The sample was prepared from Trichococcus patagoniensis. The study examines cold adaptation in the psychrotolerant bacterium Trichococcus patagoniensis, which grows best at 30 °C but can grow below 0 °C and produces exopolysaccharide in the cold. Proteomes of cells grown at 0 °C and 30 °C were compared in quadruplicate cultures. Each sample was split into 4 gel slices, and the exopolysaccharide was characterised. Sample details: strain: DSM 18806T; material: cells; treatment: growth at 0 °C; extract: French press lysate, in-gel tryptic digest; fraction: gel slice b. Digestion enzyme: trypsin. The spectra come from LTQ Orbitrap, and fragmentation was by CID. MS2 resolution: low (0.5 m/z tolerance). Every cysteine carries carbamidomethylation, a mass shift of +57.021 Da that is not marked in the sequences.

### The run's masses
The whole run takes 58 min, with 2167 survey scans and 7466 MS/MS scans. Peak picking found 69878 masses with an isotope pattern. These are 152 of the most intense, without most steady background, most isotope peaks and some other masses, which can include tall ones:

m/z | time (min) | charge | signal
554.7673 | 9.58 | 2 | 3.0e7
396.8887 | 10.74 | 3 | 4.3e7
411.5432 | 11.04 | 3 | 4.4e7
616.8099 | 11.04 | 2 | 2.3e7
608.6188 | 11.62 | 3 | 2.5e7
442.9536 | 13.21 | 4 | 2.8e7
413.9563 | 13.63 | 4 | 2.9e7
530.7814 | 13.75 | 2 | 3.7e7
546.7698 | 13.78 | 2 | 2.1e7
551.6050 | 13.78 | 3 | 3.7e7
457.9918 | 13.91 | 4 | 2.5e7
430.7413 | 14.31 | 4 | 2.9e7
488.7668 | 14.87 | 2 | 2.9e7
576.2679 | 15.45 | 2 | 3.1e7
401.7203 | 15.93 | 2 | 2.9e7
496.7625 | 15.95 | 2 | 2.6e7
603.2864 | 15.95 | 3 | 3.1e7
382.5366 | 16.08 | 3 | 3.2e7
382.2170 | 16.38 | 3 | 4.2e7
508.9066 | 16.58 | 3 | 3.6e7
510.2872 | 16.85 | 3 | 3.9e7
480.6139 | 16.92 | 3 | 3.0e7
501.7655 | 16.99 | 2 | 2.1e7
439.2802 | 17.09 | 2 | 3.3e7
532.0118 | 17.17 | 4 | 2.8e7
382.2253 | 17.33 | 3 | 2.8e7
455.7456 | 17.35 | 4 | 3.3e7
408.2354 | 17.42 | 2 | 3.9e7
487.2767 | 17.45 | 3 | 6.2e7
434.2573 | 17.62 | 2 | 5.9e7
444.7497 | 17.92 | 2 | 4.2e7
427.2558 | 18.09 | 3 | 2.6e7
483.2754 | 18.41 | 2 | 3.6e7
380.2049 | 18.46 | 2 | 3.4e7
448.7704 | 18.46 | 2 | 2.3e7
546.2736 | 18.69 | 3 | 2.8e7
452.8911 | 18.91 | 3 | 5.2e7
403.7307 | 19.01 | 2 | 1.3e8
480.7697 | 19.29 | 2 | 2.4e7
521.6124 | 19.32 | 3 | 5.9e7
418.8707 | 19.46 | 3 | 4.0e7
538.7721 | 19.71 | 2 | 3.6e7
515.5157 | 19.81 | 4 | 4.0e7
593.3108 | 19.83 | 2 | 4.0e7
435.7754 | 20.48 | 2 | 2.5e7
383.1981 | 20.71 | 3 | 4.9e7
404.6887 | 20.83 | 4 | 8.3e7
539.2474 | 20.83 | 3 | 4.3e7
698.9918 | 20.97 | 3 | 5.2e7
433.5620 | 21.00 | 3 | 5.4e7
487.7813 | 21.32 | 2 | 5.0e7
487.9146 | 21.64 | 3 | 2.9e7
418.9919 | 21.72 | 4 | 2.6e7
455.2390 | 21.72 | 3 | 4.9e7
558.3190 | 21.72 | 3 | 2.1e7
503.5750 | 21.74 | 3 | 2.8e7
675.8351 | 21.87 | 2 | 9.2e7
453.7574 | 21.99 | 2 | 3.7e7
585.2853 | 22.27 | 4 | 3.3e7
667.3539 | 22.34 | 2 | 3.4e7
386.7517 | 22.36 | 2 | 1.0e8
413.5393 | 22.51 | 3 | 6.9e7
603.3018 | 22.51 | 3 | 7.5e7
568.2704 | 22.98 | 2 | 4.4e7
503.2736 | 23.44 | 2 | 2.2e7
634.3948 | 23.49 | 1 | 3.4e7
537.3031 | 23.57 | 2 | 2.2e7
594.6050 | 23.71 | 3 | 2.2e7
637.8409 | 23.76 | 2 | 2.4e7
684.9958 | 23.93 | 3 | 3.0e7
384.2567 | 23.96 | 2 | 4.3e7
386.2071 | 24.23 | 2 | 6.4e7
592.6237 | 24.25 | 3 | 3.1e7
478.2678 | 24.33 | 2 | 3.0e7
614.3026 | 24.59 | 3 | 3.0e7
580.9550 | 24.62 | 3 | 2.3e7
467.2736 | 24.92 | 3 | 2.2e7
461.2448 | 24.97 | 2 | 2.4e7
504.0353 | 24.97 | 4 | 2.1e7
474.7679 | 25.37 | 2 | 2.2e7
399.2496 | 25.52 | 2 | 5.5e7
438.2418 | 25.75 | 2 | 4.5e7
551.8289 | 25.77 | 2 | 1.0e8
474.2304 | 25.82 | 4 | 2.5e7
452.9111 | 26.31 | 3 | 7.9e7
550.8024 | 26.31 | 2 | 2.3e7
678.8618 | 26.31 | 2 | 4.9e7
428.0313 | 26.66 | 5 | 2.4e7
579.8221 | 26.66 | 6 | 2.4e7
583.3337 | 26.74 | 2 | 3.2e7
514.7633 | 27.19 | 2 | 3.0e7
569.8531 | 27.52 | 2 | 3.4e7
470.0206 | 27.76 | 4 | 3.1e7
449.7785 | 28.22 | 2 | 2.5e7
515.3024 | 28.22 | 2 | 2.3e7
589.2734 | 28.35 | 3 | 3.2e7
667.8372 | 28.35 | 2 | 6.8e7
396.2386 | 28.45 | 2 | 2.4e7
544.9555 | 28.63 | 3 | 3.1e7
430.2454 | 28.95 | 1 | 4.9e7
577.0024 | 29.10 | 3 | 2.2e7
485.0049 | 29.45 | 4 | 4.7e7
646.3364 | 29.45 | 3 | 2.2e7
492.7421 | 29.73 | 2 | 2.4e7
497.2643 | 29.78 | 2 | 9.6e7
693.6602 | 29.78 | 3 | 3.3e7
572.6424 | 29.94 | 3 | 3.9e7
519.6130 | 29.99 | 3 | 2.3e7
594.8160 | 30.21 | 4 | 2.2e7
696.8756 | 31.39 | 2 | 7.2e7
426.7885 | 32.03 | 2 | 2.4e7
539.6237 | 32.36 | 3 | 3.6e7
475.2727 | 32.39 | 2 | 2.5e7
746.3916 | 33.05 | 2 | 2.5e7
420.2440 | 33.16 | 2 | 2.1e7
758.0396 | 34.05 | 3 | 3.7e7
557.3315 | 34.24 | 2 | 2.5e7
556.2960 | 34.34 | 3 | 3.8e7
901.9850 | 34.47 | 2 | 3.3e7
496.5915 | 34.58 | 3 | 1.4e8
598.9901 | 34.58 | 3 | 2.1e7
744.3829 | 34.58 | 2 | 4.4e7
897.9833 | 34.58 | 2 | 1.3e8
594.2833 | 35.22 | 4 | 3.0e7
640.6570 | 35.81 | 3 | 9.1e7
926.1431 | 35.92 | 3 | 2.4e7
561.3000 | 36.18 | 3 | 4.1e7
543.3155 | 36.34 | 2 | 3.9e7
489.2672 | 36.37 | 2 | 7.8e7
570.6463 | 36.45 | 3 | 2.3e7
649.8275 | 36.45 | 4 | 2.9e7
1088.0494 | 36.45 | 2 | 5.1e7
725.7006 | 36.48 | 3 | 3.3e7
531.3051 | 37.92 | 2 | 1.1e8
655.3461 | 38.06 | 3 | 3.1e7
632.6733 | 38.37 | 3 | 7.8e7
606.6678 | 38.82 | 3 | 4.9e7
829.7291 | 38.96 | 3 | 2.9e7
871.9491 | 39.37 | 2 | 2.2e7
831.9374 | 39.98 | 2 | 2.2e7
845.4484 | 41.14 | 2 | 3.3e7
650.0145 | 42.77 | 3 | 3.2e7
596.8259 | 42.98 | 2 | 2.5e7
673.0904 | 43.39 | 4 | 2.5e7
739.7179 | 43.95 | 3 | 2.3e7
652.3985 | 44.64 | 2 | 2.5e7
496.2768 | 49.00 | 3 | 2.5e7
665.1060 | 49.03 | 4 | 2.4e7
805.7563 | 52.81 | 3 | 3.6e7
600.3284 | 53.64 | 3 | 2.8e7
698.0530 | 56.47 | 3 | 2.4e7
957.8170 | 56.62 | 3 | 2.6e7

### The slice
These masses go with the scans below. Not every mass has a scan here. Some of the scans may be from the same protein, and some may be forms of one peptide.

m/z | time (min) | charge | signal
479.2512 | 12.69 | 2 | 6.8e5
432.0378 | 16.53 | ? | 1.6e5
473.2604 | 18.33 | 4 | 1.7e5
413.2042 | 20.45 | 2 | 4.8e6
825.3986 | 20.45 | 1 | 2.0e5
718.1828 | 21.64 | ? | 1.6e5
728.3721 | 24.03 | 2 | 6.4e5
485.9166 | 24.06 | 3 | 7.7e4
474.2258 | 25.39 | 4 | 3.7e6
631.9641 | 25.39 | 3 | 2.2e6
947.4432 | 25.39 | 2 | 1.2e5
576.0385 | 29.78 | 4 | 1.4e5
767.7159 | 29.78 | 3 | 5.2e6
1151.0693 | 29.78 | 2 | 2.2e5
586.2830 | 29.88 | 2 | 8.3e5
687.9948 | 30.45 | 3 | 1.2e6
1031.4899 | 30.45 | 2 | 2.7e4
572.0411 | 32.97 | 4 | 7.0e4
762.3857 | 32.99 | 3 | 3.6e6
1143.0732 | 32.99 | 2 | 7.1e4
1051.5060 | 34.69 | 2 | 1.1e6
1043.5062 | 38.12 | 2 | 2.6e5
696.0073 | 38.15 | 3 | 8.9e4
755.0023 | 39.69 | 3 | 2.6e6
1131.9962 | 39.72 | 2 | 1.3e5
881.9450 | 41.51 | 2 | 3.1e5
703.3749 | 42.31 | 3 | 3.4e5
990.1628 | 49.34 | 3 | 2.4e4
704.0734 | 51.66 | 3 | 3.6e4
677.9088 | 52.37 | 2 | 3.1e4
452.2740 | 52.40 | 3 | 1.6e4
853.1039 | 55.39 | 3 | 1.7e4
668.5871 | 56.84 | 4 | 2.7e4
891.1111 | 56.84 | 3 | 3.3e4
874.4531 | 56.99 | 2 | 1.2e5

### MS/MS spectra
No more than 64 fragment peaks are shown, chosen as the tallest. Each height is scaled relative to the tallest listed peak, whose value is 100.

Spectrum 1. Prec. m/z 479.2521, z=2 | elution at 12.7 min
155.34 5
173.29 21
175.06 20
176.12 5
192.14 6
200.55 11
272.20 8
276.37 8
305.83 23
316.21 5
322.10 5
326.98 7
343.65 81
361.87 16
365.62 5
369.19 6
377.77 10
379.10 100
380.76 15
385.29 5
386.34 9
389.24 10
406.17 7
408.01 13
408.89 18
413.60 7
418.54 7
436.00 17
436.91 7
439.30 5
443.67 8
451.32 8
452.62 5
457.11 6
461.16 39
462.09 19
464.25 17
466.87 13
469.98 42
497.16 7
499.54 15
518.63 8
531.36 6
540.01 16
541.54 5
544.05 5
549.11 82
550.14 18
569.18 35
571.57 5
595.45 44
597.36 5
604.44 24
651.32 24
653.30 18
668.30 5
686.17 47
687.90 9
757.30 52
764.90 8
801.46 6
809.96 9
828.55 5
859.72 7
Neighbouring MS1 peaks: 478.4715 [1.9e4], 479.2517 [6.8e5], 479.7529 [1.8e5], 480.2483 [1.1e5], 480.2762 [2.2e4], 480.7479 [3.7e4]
What it could be:
* SLAHCITR	almost certain, 99%
Peak labels:
- y6^2+, 379.10
- y4, 549.11
- y5^2+, 343.65
- y6, 757.30
- y5, 686.17
- prec-18^2+, 469.98
- b5, 569.18
- y1, 175.06
- y4 isotope, 550.14
- y3, 389.24
- b3, 272.20
- y5-18, 668.30

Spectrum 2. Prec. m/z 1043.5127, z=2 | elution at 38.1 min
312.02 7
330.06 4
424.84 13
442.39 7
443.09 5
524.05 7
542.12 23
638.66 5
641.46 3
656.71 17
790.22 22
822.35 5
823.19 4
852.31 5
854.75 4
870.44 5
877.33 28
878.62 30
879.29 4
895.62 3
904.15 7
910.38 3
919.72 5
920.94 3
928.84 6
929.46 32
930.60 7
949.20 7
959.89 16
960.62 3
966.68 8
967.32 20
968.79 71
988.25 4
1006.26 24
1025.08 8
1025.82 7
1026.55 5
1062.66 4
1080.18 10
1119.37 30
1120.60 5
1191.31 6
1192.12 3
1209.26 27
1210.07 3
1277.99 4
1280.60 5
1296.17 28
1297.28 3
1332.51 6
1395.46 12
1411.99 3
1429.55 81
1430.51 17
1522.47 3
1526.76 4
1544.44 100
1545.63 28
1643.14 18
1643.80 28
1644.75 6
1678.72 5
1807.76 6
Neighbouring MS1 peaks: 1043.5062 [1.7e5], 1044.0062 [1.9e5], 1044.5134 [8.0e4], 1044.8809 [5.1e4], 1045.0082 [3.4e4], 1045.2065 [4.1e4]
What it could be:
* DITIVDPNVIESPEREEM	almost certain, 99%
Peak labels:
- y13, 1544.44
- y12, 1429.55
- b17^2+, 968.79
- y16^2+, 929.46
- y9, 1119.37
- y15^2+, 878.62
- y13 isotope, 1545.63
- y14, 1643.80
- y7, 877.33
- b11, 1209.26
- y8, 1006.26
- b5, 542.12
- y6, 790.22
- b9, 967.32
- y12 isotope, 1430.51
- b17-18^2+, 959.89
- b10, 1080.18
- b3-18, 312.02
- b5-18, 524.05
- y11, 1332.51
- b16, 1807.76
- y14 isotope, 1644.75
- b4, 443.09
- y14^2+, 822.35
- b15, 1678.72
- y8-18, 988.25
- b3, 330.06
- b11 isotope, 1210.07
- b14, 1522.47

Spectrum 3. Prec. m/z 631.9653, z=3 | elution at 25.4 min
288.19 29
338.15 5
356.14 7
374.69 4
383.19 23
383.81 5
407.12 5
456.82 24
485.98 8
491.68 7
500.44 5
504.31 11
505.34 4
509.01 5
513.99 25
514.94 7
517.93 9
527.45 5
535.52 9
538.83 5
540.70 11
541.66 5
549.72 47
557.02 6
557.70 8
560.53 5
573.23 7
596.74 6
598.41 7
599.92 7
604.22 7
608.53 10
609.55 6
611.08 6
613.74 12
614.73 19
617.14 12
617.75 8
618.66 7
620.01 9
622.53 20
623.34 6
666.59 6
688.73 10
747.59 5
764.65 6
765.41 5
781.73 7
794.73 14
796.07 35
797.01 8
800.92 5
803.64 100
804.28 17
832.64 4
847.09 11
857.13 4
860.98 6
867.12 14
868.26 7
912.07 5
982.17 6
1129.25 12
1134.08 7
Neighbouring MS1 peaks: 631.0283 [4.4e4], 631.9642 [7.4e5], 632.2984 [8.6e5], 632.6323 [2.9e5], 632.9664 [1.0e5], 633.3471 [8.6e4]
What it could be:
* KTHNQGVFDAYDDDIR	almost certain, 99%
Peak labels:
- b14^2+, 803.64
- b10^2+, 549.72
- y6, 796.07
- y2, 288.19
- b9^2+, 513.99
- b8^2+, 456.82
- b7^2+, 383.19
- b11-17^2+ or b11-18^2+, 622.53
- y10^2+, 614.73
- b14-18^2+, 794.73
- y7, 867.12
- y9, 1129.25
- b10-18^2+, 540.70
- b12^2+, 688.73
- y4, 517.93
- y6 isotope, 797.01
- y8^2+, 491.68
- y7 isotope, 868.26
- y8, 982.17
- y14^2+, 832.64

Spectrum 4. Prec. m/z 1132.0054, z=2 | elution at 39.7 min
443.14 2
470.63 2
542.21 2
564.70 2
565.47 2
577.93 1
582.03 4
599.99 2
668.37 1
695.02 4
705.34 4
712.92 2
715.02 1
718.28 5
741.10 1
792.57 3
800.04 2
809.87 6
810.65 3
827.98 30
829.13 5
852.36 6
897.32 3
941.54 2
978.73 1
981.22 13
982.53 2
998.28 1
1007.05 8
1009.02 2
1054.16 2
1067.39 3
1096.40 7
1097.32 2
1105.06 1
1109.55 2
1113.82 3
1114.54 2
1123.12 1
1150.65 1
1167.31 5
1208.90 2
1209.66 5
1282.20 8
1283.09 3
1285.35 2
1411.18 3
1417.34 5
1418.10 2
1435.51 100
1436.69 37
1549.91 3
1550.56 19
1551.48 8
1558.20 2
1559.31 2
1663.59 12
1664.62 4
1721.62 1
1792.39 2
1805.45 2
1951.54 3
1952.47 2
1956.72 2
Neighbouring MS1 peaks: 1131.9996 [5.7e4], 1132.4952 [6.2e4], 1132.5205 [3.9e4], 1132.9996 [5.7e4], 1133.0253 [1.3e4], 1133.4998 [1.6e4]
What it could be:
* SYGYELDPELDEFYTEHR	almost certain, 99%
Peak labels:
- y11, 1435.51
- y11 isotope, 1436.69
- b7, 827.98
- y12, 1550.56
- y7, 981.22
- y13, 1663.59
- y12 isotope, 1551.48
- y16^2+, 1007.05
- b11, 1282.20
- y8, 1096.40
- y6, 852.36
- b7 isotope, 829.13
- y11-18, 1417.34
- y11^2+, 718.28
- b10, 1167.31
- y13 isotope, 1664.62
- b5-18, 582.03
- b6-18, 695.02
- y5, 705.34
- b11 isotope, 1283.09
- a8, 897.32
- b16, 1951.54
- b5, 599.99
- a7, 800.04
- y8 isotope, 1097.32
- b16 isotope, 1952.47
- b14, 1721.62

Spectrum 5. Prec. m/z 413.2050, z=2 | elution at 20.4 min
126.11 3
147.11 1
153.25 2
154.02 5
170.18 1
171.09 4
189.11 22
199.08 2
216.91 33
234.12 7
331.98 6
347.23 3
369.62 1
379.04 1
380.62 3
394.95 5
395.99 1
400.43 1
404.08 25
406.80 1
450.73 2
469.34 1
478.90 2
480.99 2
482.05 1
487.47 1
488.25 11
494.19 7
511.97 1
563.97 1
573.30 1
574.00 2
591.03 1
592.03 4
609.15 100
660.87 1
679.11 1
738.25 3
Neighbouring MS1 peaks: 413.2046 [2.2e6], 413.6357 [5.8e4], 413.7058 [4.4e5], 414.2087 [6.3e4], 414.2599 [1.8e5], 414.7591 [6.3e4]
What it could be:
* SEDFLSK	almost certain, 99%
Peak labels:
- y5, 609.15
- b2, 216.91
- prec-18^2+, 404.08
- a2, 189.11
- y4, 494.19
- y2, 234.12
- b3, 331.98
- b5, 592.03
- y3, 347.23
- y6, 738.25
- b4, 478.90

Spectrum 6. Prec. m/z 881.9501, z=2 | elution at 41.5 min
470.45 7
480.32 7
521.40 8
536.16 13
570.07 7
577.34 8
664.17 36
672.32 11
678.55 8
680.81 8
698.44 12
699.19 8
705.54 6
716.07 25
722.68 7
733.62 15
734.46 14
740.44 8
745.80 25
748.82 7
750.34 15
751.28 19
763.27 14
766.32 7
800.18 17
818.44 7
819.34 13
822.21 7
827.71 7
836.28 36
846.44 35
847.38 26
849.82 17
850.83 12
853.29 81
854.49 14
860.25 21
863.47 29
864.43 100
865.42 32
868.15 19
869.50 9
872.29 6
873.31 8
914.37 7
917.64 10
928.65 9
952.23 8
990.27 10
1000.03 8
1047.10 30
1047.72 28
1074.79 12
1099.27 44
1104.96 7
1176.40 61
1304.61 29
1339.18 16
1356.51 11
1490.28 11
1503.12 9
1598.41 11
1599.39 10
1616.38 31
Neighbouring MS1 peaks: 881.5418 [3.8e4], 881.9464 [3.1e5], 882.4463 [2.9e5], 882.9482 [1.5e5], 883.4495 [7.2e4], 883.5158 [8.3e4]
What it could be:
* GSQWQEGINVQEFIK	almost certain, 99%
Peak labels:
- y14^2+, 853.29
- y10, 1176.40
- b10, 1099.27
- y5, 664.17
- b14, 1616.38
- y9, 1047.10
- y11, 1304.61
- y12^2+, 745.80
- b6, 716.07
- y7-17, 860.25
- b8-18, 868.15
- y6, 763.27
- y4, 536.16
- b12, 1356.51
- b14-18, 1598.41
- b14-18 isotope, 1599.39
- y8, 990.27
- b9, 1000.03
- b5-17, 570.07

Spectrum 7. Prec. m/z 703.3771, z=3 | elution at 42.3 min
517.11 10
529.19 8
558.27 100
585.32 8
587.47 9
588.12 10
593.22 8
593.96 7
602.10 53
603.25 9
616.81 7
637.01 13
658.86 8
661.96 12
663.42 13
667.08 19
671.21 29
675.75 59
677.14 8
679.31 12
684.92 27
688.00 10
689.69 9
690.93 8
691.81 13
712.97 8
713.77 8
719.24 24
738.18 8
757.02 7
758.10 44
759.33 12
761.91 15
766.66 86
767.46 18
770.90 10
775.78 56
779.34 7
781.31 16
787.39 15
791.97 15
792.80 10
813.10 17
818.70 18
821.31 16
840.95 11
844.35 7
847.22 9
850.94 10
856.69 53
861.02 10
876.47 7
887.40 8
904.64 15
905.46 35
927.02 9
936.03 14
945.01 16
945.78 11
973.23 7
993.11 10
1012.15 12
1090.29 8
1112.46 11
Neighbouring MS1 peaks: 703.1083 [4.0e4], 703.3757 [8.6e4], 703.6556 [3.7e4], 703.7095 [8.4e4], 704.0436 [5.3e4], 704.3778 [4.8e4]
What it could be:
* YGENKTVIQGLFSIPENAK	almost certain, 99%
Peak labels:
- y5, 558.27
- b12^2+, 675.75
- b14^2+, 775.78
- y11^2+ or b11^2+, 602.10
- y7, 758.10
- y8 or b8, 905.46
- y6, 671.21
- b13^2+, 719.24
- b9^2+, 517.11
- b8-18 or y8-18, 887.40
- y12^2+, 658.86
- b10, 1090.29
- y10-18^2+, 529.19

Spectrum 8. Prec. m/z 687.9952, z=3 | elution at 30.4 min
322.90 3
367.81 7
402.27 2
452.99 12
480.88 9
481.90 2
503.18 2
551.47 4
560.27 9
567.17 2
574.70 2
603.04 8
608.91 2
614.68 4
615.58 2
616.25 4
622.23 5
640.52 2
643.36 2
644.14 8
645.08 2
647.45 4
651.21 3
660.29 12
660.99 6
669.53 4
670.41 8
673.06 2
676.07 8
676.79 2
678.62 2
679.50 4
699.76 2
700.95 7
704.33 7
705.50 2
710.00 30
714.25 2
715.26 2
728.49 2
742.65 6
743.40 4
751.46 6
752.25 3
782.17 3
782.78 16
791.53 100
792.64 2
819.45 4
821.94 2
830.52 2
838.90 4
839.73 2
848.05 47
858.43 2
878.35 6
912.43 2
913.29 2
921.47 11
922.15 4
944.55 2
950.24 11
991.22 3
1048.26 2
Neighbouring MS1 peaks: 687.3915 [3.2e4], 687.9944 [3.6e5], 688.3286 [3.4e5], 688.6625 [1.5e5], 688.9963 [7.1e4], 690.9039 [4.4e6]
What it could be:
* YGFIYVDRNDDGSGTLNR	almost certain, 99%
Peak labels:
- y14^2+, 791.53
- y15^2+, 848.05
- y13^2+, 710.00
- y14-17^2+ or y14-18^2+, 782.78
- a4, 452.99
- y12^2+, 660.29
- y16^2+, 921.47
- y17^2+, 950.24
- y5, 560.27
- b4, 480.88
- y11^2+, 603.04
- b5, 644.14
- y7, 704.33
- b10^2+, 622.23
- y7 isotope, 705.50
- y4, 503.18
- b4 isotope, 481.90
- b5 isotope, 645.08

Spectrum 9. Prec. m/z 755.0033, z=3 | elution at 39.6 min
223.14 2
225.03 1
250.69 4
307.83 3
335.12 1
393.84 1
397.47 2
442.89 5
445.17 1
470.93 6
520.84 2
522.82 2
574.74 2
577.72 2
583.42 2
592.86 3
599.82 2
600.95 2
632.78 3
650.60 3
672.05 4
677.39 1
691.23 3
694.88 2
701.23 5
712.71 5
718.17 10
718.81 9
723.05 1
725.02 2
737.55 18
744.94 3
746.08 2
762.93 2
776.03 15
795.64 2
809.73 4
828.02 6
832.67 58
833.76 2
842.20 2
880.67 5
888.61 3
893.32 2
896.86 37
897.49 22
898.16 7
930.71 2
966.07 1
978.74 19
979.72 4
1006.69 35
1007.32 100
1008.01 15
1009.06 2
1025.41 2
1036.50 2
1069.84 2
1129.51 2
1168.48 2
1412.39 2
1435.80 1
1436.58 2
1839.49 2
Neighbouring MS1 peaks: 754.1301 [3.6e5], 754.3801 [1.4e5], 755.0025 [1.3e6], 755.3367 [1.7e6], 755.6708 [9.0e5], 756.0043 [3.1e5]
The same neutral mass as scan 4, in a different charge state and at about the same time. The peaks in common include that scan's b5, b7, y11^2+ and y16^2+.
What it could be:
* SYGYELDPELDEFYTEHR	highly likely, 90%
Peak labels:
- y16^2+, 1007.32
- y13^2+, 832.67
- y14^2+, 896.86
- y15^2+, 978.74
- y12^2+, 776.03
- y11^2+, 718.17
- b4, 470.93
- b7, 828.02
- a4, 442.89
- b2, 250.69
- b11-18^2+, 632.78
- b3, 307.83
- b5, 599.82

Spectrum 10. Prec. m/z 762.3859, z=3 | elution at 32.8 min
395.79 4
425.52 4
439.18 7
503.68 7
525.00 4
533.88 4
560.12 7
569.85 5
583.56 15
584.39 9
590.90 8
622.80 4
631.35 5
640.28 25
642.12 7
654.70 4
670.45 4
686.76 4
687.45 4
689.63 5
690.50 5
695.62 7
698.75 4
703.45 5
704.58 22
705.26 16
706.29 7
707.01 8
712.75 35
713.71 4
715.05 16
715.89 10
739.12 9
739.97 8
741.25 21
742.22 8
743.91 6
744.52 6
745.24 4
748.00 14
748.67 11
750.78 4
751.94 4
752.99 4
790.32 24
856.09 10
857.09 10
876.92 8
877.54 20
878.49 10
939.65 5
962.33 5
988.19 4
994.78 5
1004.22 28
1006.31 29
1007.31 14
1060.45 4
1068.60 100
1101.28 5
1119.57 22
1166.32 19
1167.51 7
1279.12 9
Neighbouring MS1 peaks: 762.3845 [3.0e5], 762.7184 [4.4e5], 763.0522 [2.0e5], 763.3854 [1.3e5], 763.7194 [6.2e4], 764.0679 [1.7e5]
Against scan 2, the neutral mass is about 199.13 Da heavier. Shared peaks include that scan's y6, y8 and y9. Shifted by that mass, divided by the ion's charge: that scan's b5 to 741.25 (b7 here), b9 to 1166.32 (b11 here), b17^2+ to 1068.60 (b19^2+ here).
What it could be:
* AKDITIVDPNVIESPEREEM	almost certain, 99%
Peak labels:
- b19^2+, 1068.60
- b19^3+, 712.75
- y8, 1006.31
- b18^2+, 1004.22
- b12^2+, 640.28
- y6, 790.32
- y9, 1119.57
- b7, 741.25
- b11, 1166.32
- b13^2+, 705.26
- y12^2+, 715.05
- b11^2+, 583.56
- y8 isotope, 1007.31
- b14^2+, 748.67
- b7 isotope, 742.22
- b11 isotope, 1167.51
- y8^2+, 503.68
- b17^2+, 939.65

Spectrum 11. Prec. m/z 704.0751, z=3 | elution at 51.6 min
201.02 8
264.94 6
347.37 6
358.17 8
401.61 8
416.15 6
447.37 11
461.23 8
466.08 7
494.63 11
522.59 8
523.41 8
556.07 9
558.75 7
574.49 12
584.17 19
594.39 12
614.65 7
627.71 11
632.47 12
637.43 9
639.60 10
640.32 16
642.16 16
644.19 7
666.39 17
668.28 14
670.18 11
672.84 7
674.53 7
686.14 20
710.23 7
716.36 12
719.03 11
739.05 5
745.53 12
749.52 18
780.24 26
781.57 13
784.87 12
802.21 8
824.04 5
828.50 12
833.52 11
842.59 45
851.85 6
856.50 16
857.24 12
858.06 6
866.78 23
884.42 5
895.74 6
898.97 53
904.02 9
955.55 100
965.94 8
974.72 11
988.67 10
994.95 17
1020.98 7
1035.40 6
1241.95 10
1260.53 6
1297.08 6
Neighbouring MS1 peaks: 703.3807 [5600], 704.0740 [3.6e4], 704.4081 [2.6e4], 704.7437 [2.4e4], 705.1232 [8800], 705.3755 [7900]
What it could be:
* SIIIDAVGLLAGGRGSNDLIR	almost certain, 99%
Peak labels:
- y19^2+, 955.55
- y18^2+, 898.97
- y17^2+, 842.59
- y15^2+, 749.52
- y16^2+, 784.87
- y17-18^2+, 833.52
- y19^3+, 637.43
- y11^2+, 558.75
- y8^2+, 466.08

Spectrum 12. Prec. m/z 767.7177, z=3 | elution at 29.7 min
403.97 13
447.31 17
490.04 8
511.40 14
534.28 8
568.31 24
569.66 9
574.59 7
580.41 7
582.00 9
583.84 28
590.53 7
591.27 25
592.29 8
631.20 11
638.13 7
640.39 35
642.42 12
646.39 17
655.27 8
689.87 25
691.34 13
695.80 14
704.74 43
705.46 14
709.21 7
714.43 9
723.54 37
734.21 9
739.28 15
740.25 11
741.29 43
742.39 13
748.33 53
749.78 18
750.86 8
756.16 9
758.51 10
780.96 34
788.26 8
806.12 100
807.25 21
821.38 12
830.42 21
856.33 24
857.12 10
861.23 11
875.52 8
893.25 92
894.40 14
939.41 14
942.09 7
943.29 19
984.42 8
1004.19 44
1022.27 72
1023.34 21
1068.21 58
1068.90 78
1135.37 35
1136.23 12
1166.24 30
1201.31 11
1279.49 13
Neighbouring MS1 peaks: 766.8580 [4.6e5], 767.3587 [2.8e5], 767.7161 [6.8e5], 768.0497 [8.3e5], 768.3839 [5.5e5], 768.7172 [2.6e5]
Relative to scan 10, this peptide measures about 16.00 Da heavier. The peaks in common include that scan's b7, b11^2+, b12^2+, b14^2+, b17^2+, b18^2+ and b19^2+. Shifted by that mass, divided by the ion's charge: scan 10's y6 to 806.12, y8 to 1022.27, y9 to 1135.37, y12^2+ to 723.54.
What it could be:
* AKDITIVDPNVIESPEREEM[Oxidation]	almost certain, 99%
Peak labels:
- y6, 806.12
- y7, 893.25
- b19^2+, 1068.90
- y8, 1022.27
- b14^2+, 748.33
- b18^2+, 1004.19
- b13^2+, 704.74
- b7, 741.29
- y12^2+, 723.54
- y9, 1135.37
- b12^2+, 640.39
- y13^2+, 780.96
- b11^2+, 583.84
- y9^2+, 568.31
- b8, 856.33
- y6 isotope, 807.25
- y8 isotope, 1023.34
- y14^2+, 830.42
- b14-18^2+, 739.28
- b13-18^2+, 695.80
- b17^2+, 939.41
- y7 isotope, 894.40
- b12, 1279.49
- b7 isotope, 742.39
- y14-18^2+, 821.38
- y9 isotope, 1136.23
- b16^2+, 861.23
- b12-18^2+, 631.20
- b10^2+, 534.28
- y5, 709.21

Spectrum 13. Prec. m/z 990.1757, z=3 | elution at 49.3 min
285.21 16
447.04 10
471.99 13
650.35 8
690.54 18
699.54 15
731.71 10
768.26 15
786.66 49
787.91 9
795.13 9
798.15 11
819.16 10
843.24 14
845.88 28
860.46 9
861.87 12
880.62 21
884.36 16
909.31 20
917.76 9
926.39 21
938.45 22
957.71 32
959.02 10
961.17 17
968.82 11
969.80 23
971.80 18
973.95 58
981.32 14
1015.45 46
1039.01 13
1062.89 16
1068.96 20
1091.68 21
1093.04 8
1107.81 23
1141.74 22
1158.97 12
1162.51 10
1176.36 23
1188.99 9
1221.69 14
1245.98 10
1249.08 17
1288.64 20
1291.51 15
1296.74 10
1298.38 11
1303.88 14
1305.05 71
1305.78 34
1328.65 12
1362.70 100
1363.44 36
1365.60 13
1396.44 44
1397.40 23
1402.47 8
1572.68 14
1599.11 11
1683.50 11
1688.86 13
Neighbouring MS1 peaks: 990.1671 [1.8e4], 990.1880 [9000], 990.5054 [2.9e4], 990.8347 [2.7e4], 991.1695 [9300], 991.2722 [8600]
What it could be: unidentified

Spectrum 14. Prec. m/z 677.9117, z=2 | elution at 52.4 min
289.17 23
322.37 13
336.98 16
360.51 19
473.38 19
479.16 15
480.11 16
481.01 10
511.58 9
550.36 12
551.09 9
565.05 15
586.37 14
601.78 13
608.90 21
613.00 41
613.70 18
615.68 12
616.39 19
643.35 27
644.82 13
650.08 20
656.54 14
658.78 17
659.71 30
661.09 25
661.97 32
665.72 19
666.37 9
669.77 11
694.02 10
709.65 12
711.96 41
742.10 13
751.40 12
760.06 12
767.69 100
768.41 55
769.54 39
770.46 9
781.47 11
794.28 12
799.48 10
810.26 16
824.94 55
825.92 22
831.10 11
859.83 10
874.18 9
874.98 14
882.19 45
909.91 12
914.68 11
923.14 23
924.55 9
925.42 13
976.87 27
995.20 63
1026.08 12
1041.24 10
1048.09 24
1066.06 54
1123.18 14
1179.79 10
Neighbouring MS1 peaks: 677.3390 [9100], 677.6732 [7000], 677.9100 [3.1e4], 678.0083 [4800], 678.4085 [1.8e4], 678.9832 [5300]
What it could be:
* SIIIDAVGLLAGGR	almost certain, 99%
Peak labels:
- y7, 643.35
- y3, 289.17
- y5, 473.38
- y6, 586.37
- y7^2+, 322.37
- b8-18, 751.40

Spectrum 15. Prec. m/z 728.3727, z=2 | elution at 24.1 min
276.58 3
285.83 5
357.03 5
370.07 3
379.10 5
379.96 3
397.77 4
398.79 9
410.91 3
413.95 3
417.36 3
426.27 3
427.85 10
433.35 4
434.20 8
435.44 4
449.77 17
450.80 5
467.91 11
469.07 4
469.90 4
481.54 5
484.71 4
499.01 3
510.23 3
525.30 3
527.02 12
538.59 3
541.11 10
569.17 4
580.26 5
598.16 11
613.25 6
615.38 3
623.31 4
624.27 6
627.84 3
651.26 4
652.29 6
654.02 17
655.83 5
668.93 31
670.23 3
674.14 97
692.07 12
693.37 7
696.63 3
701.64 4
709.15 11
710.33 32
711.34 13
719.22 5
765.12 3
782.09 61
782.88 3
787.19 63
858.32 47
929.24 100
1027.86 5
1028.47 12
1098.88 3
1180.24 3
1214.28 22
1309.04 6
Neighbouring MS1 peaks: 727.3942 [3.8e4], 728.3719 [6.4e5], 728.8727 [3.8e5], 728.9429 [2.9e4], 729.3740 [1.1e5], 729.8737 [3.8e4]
What it could be:
* LQDAVAALPDDAEK	almost certain, 99%
Peak labels:
- y9, 929.24
- y6, 674.14
- y7, 787.19
- b8, 782.09
- y8, 858.32
- b7, 668.93
- y12, 1214.28
- y10, 1028.47
- b5, 527.02
- b6, 598.16
- b4, 427.85
- y11-18^2+, 541.11
- b6-18, 580.26
- b3, 357.03
- prec-18^2+, 719.22
- b7-18, 651.26
- b4-17, 410.91
- a5, 499.01
- b12, 1180.24
- b5-17, 510.23
- b8-17, 765.12

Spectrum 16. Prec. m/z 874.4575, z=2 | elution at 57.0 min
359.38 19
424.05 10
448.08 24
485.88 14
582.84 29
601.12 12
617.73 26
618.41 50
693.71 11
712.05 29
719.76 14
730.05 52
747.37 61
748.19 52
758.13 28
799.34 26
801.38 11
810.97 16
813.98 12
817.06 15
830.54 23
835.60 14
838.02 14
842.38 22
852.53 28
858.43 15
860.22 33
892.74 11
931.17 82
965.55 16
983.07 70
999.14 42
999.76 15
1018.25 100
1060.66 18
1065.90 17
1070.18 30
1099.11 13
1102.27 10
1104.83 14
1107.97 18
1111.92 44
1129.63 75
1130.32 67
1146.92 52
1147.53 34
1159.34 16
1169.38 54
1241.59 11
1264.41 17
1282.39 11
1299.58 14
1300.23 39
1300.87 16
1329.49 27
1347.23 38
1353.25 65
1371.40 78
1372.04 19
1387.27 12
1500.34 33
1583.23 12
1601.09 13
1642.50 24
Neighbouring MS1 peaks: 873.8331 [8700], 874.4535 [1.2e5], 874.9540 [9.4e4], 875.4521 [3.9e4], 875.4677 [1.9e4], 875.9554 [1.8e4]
What it could be:
* TLADSIESALEGLAETK	almost certain, 99%
Peak labels:
- y10, 1018.25
- y9, 931.17
- b14, 1371.40
- b11, 1130.32
- y7, 747.37
- b12-18, 1169.38
- b7, 730.05
- b13, 1300.23
- y13, 1347.23
- y11, 1147.53
- b15, 1500.34
- y8, 860.22
- b7-18, 712.05
- b6-18, 582.84
- y13-18, 1329.49
- y4, 448.08
- a12, 1159.34
- b8, 817.06
- b6, 601.12
- b13-18, 1282.39
- a11, 1102.27

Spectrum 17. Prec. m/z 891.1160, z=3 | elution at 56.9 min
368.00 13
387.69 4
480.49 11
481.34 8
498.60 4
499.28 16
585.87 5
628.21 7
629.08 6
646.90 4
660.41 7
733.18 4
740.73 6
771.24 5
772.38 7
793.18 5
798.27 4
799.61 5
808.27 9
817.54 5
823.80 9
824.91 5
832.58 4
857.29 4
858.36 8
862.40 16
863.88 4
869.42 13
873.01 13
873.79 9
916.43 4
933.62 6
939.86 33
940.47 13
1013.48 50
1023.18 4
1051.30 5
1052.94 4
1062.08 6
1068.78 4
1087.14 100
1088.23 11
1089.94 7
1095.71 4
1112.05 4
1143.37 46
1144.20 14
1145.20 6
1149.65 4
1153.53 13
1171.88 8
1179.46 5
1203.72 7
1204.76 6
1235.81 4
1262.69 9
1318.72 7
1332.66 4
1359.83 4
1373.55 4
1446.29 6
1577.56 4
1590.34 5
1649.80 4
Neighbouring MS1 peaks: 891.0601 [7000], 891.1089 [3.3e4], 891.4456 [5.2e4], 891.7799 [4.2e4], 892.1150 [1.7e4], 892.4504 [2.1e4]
What it could be:
* EANAIFFVMGQFLTNEQAREDIK	highly likely, 90%
Peak labels:
- y18^2+, 1087.14
- y17^2+, 1013.48
- y19^2+, 1143.37
- y16^2+, 939.86
- b5, 499.28
- b4-18, 368.00
- y22-18^2+, 1262.69
- y10, 1203.72
- y5, 660.41
- y10 isotope, 1204.76

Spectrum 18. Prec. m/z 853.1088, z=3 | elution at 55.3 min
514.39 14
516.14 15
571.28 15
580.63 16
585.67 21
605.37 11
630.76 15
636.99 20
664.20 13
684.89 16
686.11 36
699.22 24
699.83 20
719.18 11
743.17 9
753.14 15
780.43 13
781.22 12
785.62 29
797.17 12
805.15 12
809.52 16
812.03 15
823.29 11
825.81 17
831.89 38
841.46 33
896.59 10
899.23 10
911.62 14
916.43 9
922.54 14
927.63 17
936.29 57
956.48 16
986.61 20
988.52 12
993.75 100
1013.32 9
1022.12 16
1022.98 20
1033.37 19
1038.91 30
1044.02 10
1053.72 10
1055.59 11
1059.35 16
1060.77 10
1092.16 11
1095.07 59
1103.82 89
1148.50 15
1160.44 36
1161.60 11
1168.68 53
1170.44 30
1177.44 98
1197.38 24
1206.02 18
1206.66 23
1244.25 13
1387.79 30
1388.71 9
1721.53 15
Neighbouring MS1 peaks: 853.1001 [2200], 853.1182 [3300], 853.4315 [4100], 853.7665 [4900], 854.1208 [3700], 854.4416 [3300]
What it could be:
* ALGKESDVQIENLTM[Oxidation]LLDGYFGK	almost certain, 99%
Peak labels:
- b18^2+, 993.75
- b21^2+, 1177.44
- b20^2+, 1103.82
- b17^2+, 936.29
- b21-18^2+, 1168.68
- y6, 686.11
- y10, 1160.44
- y12, 1387.79
- b11, 1170.44
- b13^2+, 699.22
- b11^2+, 585.67
- b19^2+, 1022.98
- y17^2+, 986.61
- b22^2+, 1206.02
- y9, 1059.35
- y10^2+, 580.63
- y5, 571.28
- y4, 514.39
- b15^2+, 823.29
- y10 isotope, 1161.60
- y12 isotope, 1388.71

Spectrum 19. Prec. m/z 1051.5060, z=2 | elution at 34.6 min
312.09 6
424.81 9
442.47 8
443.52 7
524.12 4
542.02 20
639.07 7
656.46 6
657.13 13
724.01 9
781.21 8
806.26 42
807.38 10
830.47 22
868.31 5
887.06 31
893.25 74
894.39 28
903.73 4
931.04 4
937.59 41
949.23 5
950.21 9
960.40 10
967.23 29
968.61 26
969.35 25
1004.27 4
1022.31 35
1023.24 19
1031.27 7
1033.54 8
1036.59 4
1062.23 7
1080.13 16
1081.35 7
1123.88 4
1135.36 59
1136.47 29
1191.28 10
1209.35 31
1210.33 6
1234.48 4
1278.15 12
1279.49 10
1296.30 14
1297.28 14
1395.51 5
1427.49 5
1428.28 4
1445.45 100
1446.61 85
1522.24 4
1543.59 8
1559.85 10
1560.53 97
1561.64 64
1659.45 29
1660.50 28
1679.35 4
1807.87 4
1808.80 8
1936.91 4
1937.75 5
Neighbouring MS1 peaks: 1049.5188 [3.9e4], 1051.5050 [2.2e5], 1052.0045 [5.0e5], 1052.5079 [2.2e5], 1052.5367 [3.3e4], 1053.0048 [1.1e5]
Compared with scan 2, the neutral mass is about 15.99 Da heavier. Shared peaks include that scan's b5, b9, b11 and b16. Moved by the same mass: scan 2's y6 to 806.26, y7 to 893.25, y8 to 1022.31, y9 to 1135.36, y12 to 1445.45.
What it could be:
* DITIVDPNVIESPEREEM[Oxidation]	almost certain, 99%
Peak labels:
- y12, 1445.45
- y13, 1560.53
- y12 isotope, 1446.61
- y7, 893.25
- y13 isotope, 1561.64
- y9, 1135.36
- y6, 806.26
- y16^2+, 937.59
- y8, 1022.31
- y15^2+, 887.06
- b11, 1209.35
- b9, 967.23
- y14, 1659.45
- y9 isotope, 1136.47
- y7 isotope, 894.39
- y14 isotope, 1660.50
- y14^2+, 830.47
- b5, 542.02
- y8 isotope, 1023.24
- b12, 1296.30
- b6, 657.13
- b11-18, 1191.28
- y6 isotope, 807.38
- b12-17, 1279.49
- b9-17, 950.21
- b4-18, 424.81
- y13^2+, 781.21
- y13-17, 1543.59
- b10-18, 1062.23
- b6-18, 639.07
- b11 isotope, 1210.33
- b3-18, 312.09
- b9-18, 949.23
- b8, 868.31
- b17 isotope, 1937.75
- y12-18, 1427.49
- b17, 1936.91
- y8-18, 1004.27
- y10, 1234.48
- b5-18, 524.12
- b16, 1807.87

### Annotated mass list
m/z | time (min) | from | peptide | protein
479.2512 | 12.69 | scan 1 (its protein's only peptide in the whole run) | SLAHCITR | PTS system sucrose-specific EIIBCA component (A0A2T5IDT1) (rests on one peptide)
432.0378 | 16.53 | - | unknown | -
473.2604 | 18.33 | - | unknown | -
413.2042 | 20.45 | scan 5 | SEDFLSK | pyrC
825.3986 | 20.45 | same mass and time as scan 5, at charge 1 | SEDFLSK | pyrC
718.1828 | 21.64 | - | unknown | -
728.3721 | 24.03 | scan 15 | LQDAVAALPDDAEK | cysS
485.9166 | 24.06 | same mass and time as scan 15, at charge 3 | LQDAVAALPDDAEK | cysS
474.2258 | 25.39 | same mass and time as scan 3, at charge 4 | KTHNQGVFDAYDDDIR | Formate acetyltransferase (A0A2T5IM95)
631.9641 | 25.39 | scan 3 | KTHNQGVFDAYDDDIR | Formate acetyltransferase (A0A2T5IM95)
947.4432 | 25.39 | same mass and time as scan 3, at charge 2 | KTHNQGVFDAYDDDIR | Formate acetyltransferase (A0A2T5IM95)
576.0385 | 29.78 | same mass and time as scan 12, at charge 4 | AKDITIVDPNVIESPEREEM[Oxidation] | Peptidoglycan/xylan/chitin deacetylase (PgdA/CDA1 family) (A0A2T5IL22)
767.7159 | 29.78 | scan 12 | AKDITIVDPNVIESPEREEM[Oxidation] | Peptidoglycan/xylan/chitin deacetylase (PgdA/CDA1 family) (A0A2T5IL22)
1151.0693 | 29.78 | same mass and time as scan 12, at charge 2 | AKDITIVDPNVIESPEREEM[Oxidation] | Peptidoglycan/xylan/chitin deacetylase (PgdA/CDA1 family) (A0A2T5IL22)
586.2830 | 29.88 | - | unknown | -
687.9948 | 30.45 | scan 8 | YGFIYVDRNDDGSGTLNR | 6-phospho-beta-glucosidase (A0A2T5ICM5)
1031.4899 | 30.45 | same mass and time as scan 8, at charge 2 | YGFIYVDRNDDGSGTLNR | 6-phospho-beta-glucosidase (A0A2T5ICM5)
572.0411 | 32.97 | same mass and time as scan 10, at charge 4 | AKDITIVDPNVIESPEREEM | Peptidoglycan/xylan/chitin deacetylase (PgdA/CDA1 family) (A0A2T5IL22)
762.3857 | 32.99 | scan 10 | AKDITIVDPNVIESPEREEM | Peptidoglycan/xylan/chitin deacetylase (PgdA/CDA1 family) (A0A2T5IL22)
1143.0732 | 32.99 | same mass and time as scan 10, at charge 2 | AKDITIVDPNVIESPEREEM | Peptidoglycan/xylan/chitin deacetylase (PgdA/CDA1 family) (A0A2T5IL22)
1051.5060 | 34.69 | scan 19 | DITIVDPNVIESPEREEM[Oxidation] | Peptidoglycan/xylan/chitin deacetylase (PgdA/CDA1 family) (A0A2T5IL22)
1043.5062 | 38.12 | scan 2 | DITIVDPNVIESPEREEM | Peptidoglycan/xylan/chitin deacetylase (PgdA/CDA1 family) (A0A2T5IL22)
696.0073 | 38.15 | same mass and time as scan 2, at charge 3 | DITIVDPNVIESPEREEM | Peptidoglycan/xylan/chitin deacetylase (PgdA/CDA1 family) (A0A2T5IL22)
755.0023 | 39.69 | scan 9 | SYGYELDPELDEFYTEHR | Formate acetyltransferase (A0A2T5IM95)
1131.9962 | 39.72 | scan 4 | SYGYELDPELDEFYTEHR | Formate acetyltransferase (A0A2T5IM95)
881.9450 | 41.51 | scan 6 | GSQWQEGINVQEFIK | Formate acetyltransferase (A0A2T5IM95)
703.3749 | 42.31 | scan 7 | YGENKTVIQGLFSIPENAK | DNA repair protein RecN (A0A2T5IKI4)
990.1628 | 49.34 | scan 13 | unknown | -
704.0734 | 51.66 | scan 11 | SIIIDAVGLLAGGRGSNDLIR | DNA repair protein RecN (A0A2T5IKI4)
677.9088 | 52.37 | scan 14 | SIIIDAVGLLAGGR | DNA repair protein RecN (A0A2T5IKI4)
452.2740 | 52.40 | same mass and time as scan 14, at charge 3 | SIIIDAVGLLAGGR | DNA repair protein RecN (A0A2T5IKI4)
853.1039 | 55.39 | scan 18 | ALGKESDVQIENLTM[Oxidation]LLDGYFGK | Formate acetyltransferase (A0A2T5IM95)
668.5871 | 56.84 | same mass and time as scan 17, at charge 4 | EANAIFFVMGQFLTNEQAREDIK | Peptidoglycan/xylan/chitin deacetylase (PgdA/CDA1 family) (A0A2T5IL22)
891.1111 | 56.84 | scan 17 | EANAIFFVMGQFLTNEQAREDIK | Peptidoglycan/xylan/chitin deacetylase (PgdA/CDA1 family) (A0A2T5IL22)
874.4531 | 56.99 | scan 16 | TLADSIESALEGLAETK | Peptidoglycan/xylan/chitin deacetylase (PgdA/CDA1 family) (A0A2T5IL22)

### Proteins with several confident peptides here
- Scans 2, 10, 12, 16, 17 and 19: 4 peptides of Peptidoglycan/xylan/chitin deacetylase (PgdA/CDA1 family) (C8U37_10888, A0A2T5IL22). These scans cover residues 88-104, 291-313 and 440-459 of its 459 residues.
- Scans 3, 4, 6, 9 and 18: 4 peptides of Formate acetyltransferase (C8U37_10680, A0A2T5IM95). These scans cover residues 10-24, 118-151 and 674-696 of its 756 residues.
- Scans 7, 11 and 14: 3 peptides of DNA repair protein RecN (C8U37_10989, A0A2T5IKI4). These scans cover residues 36-75 of its 566 residues.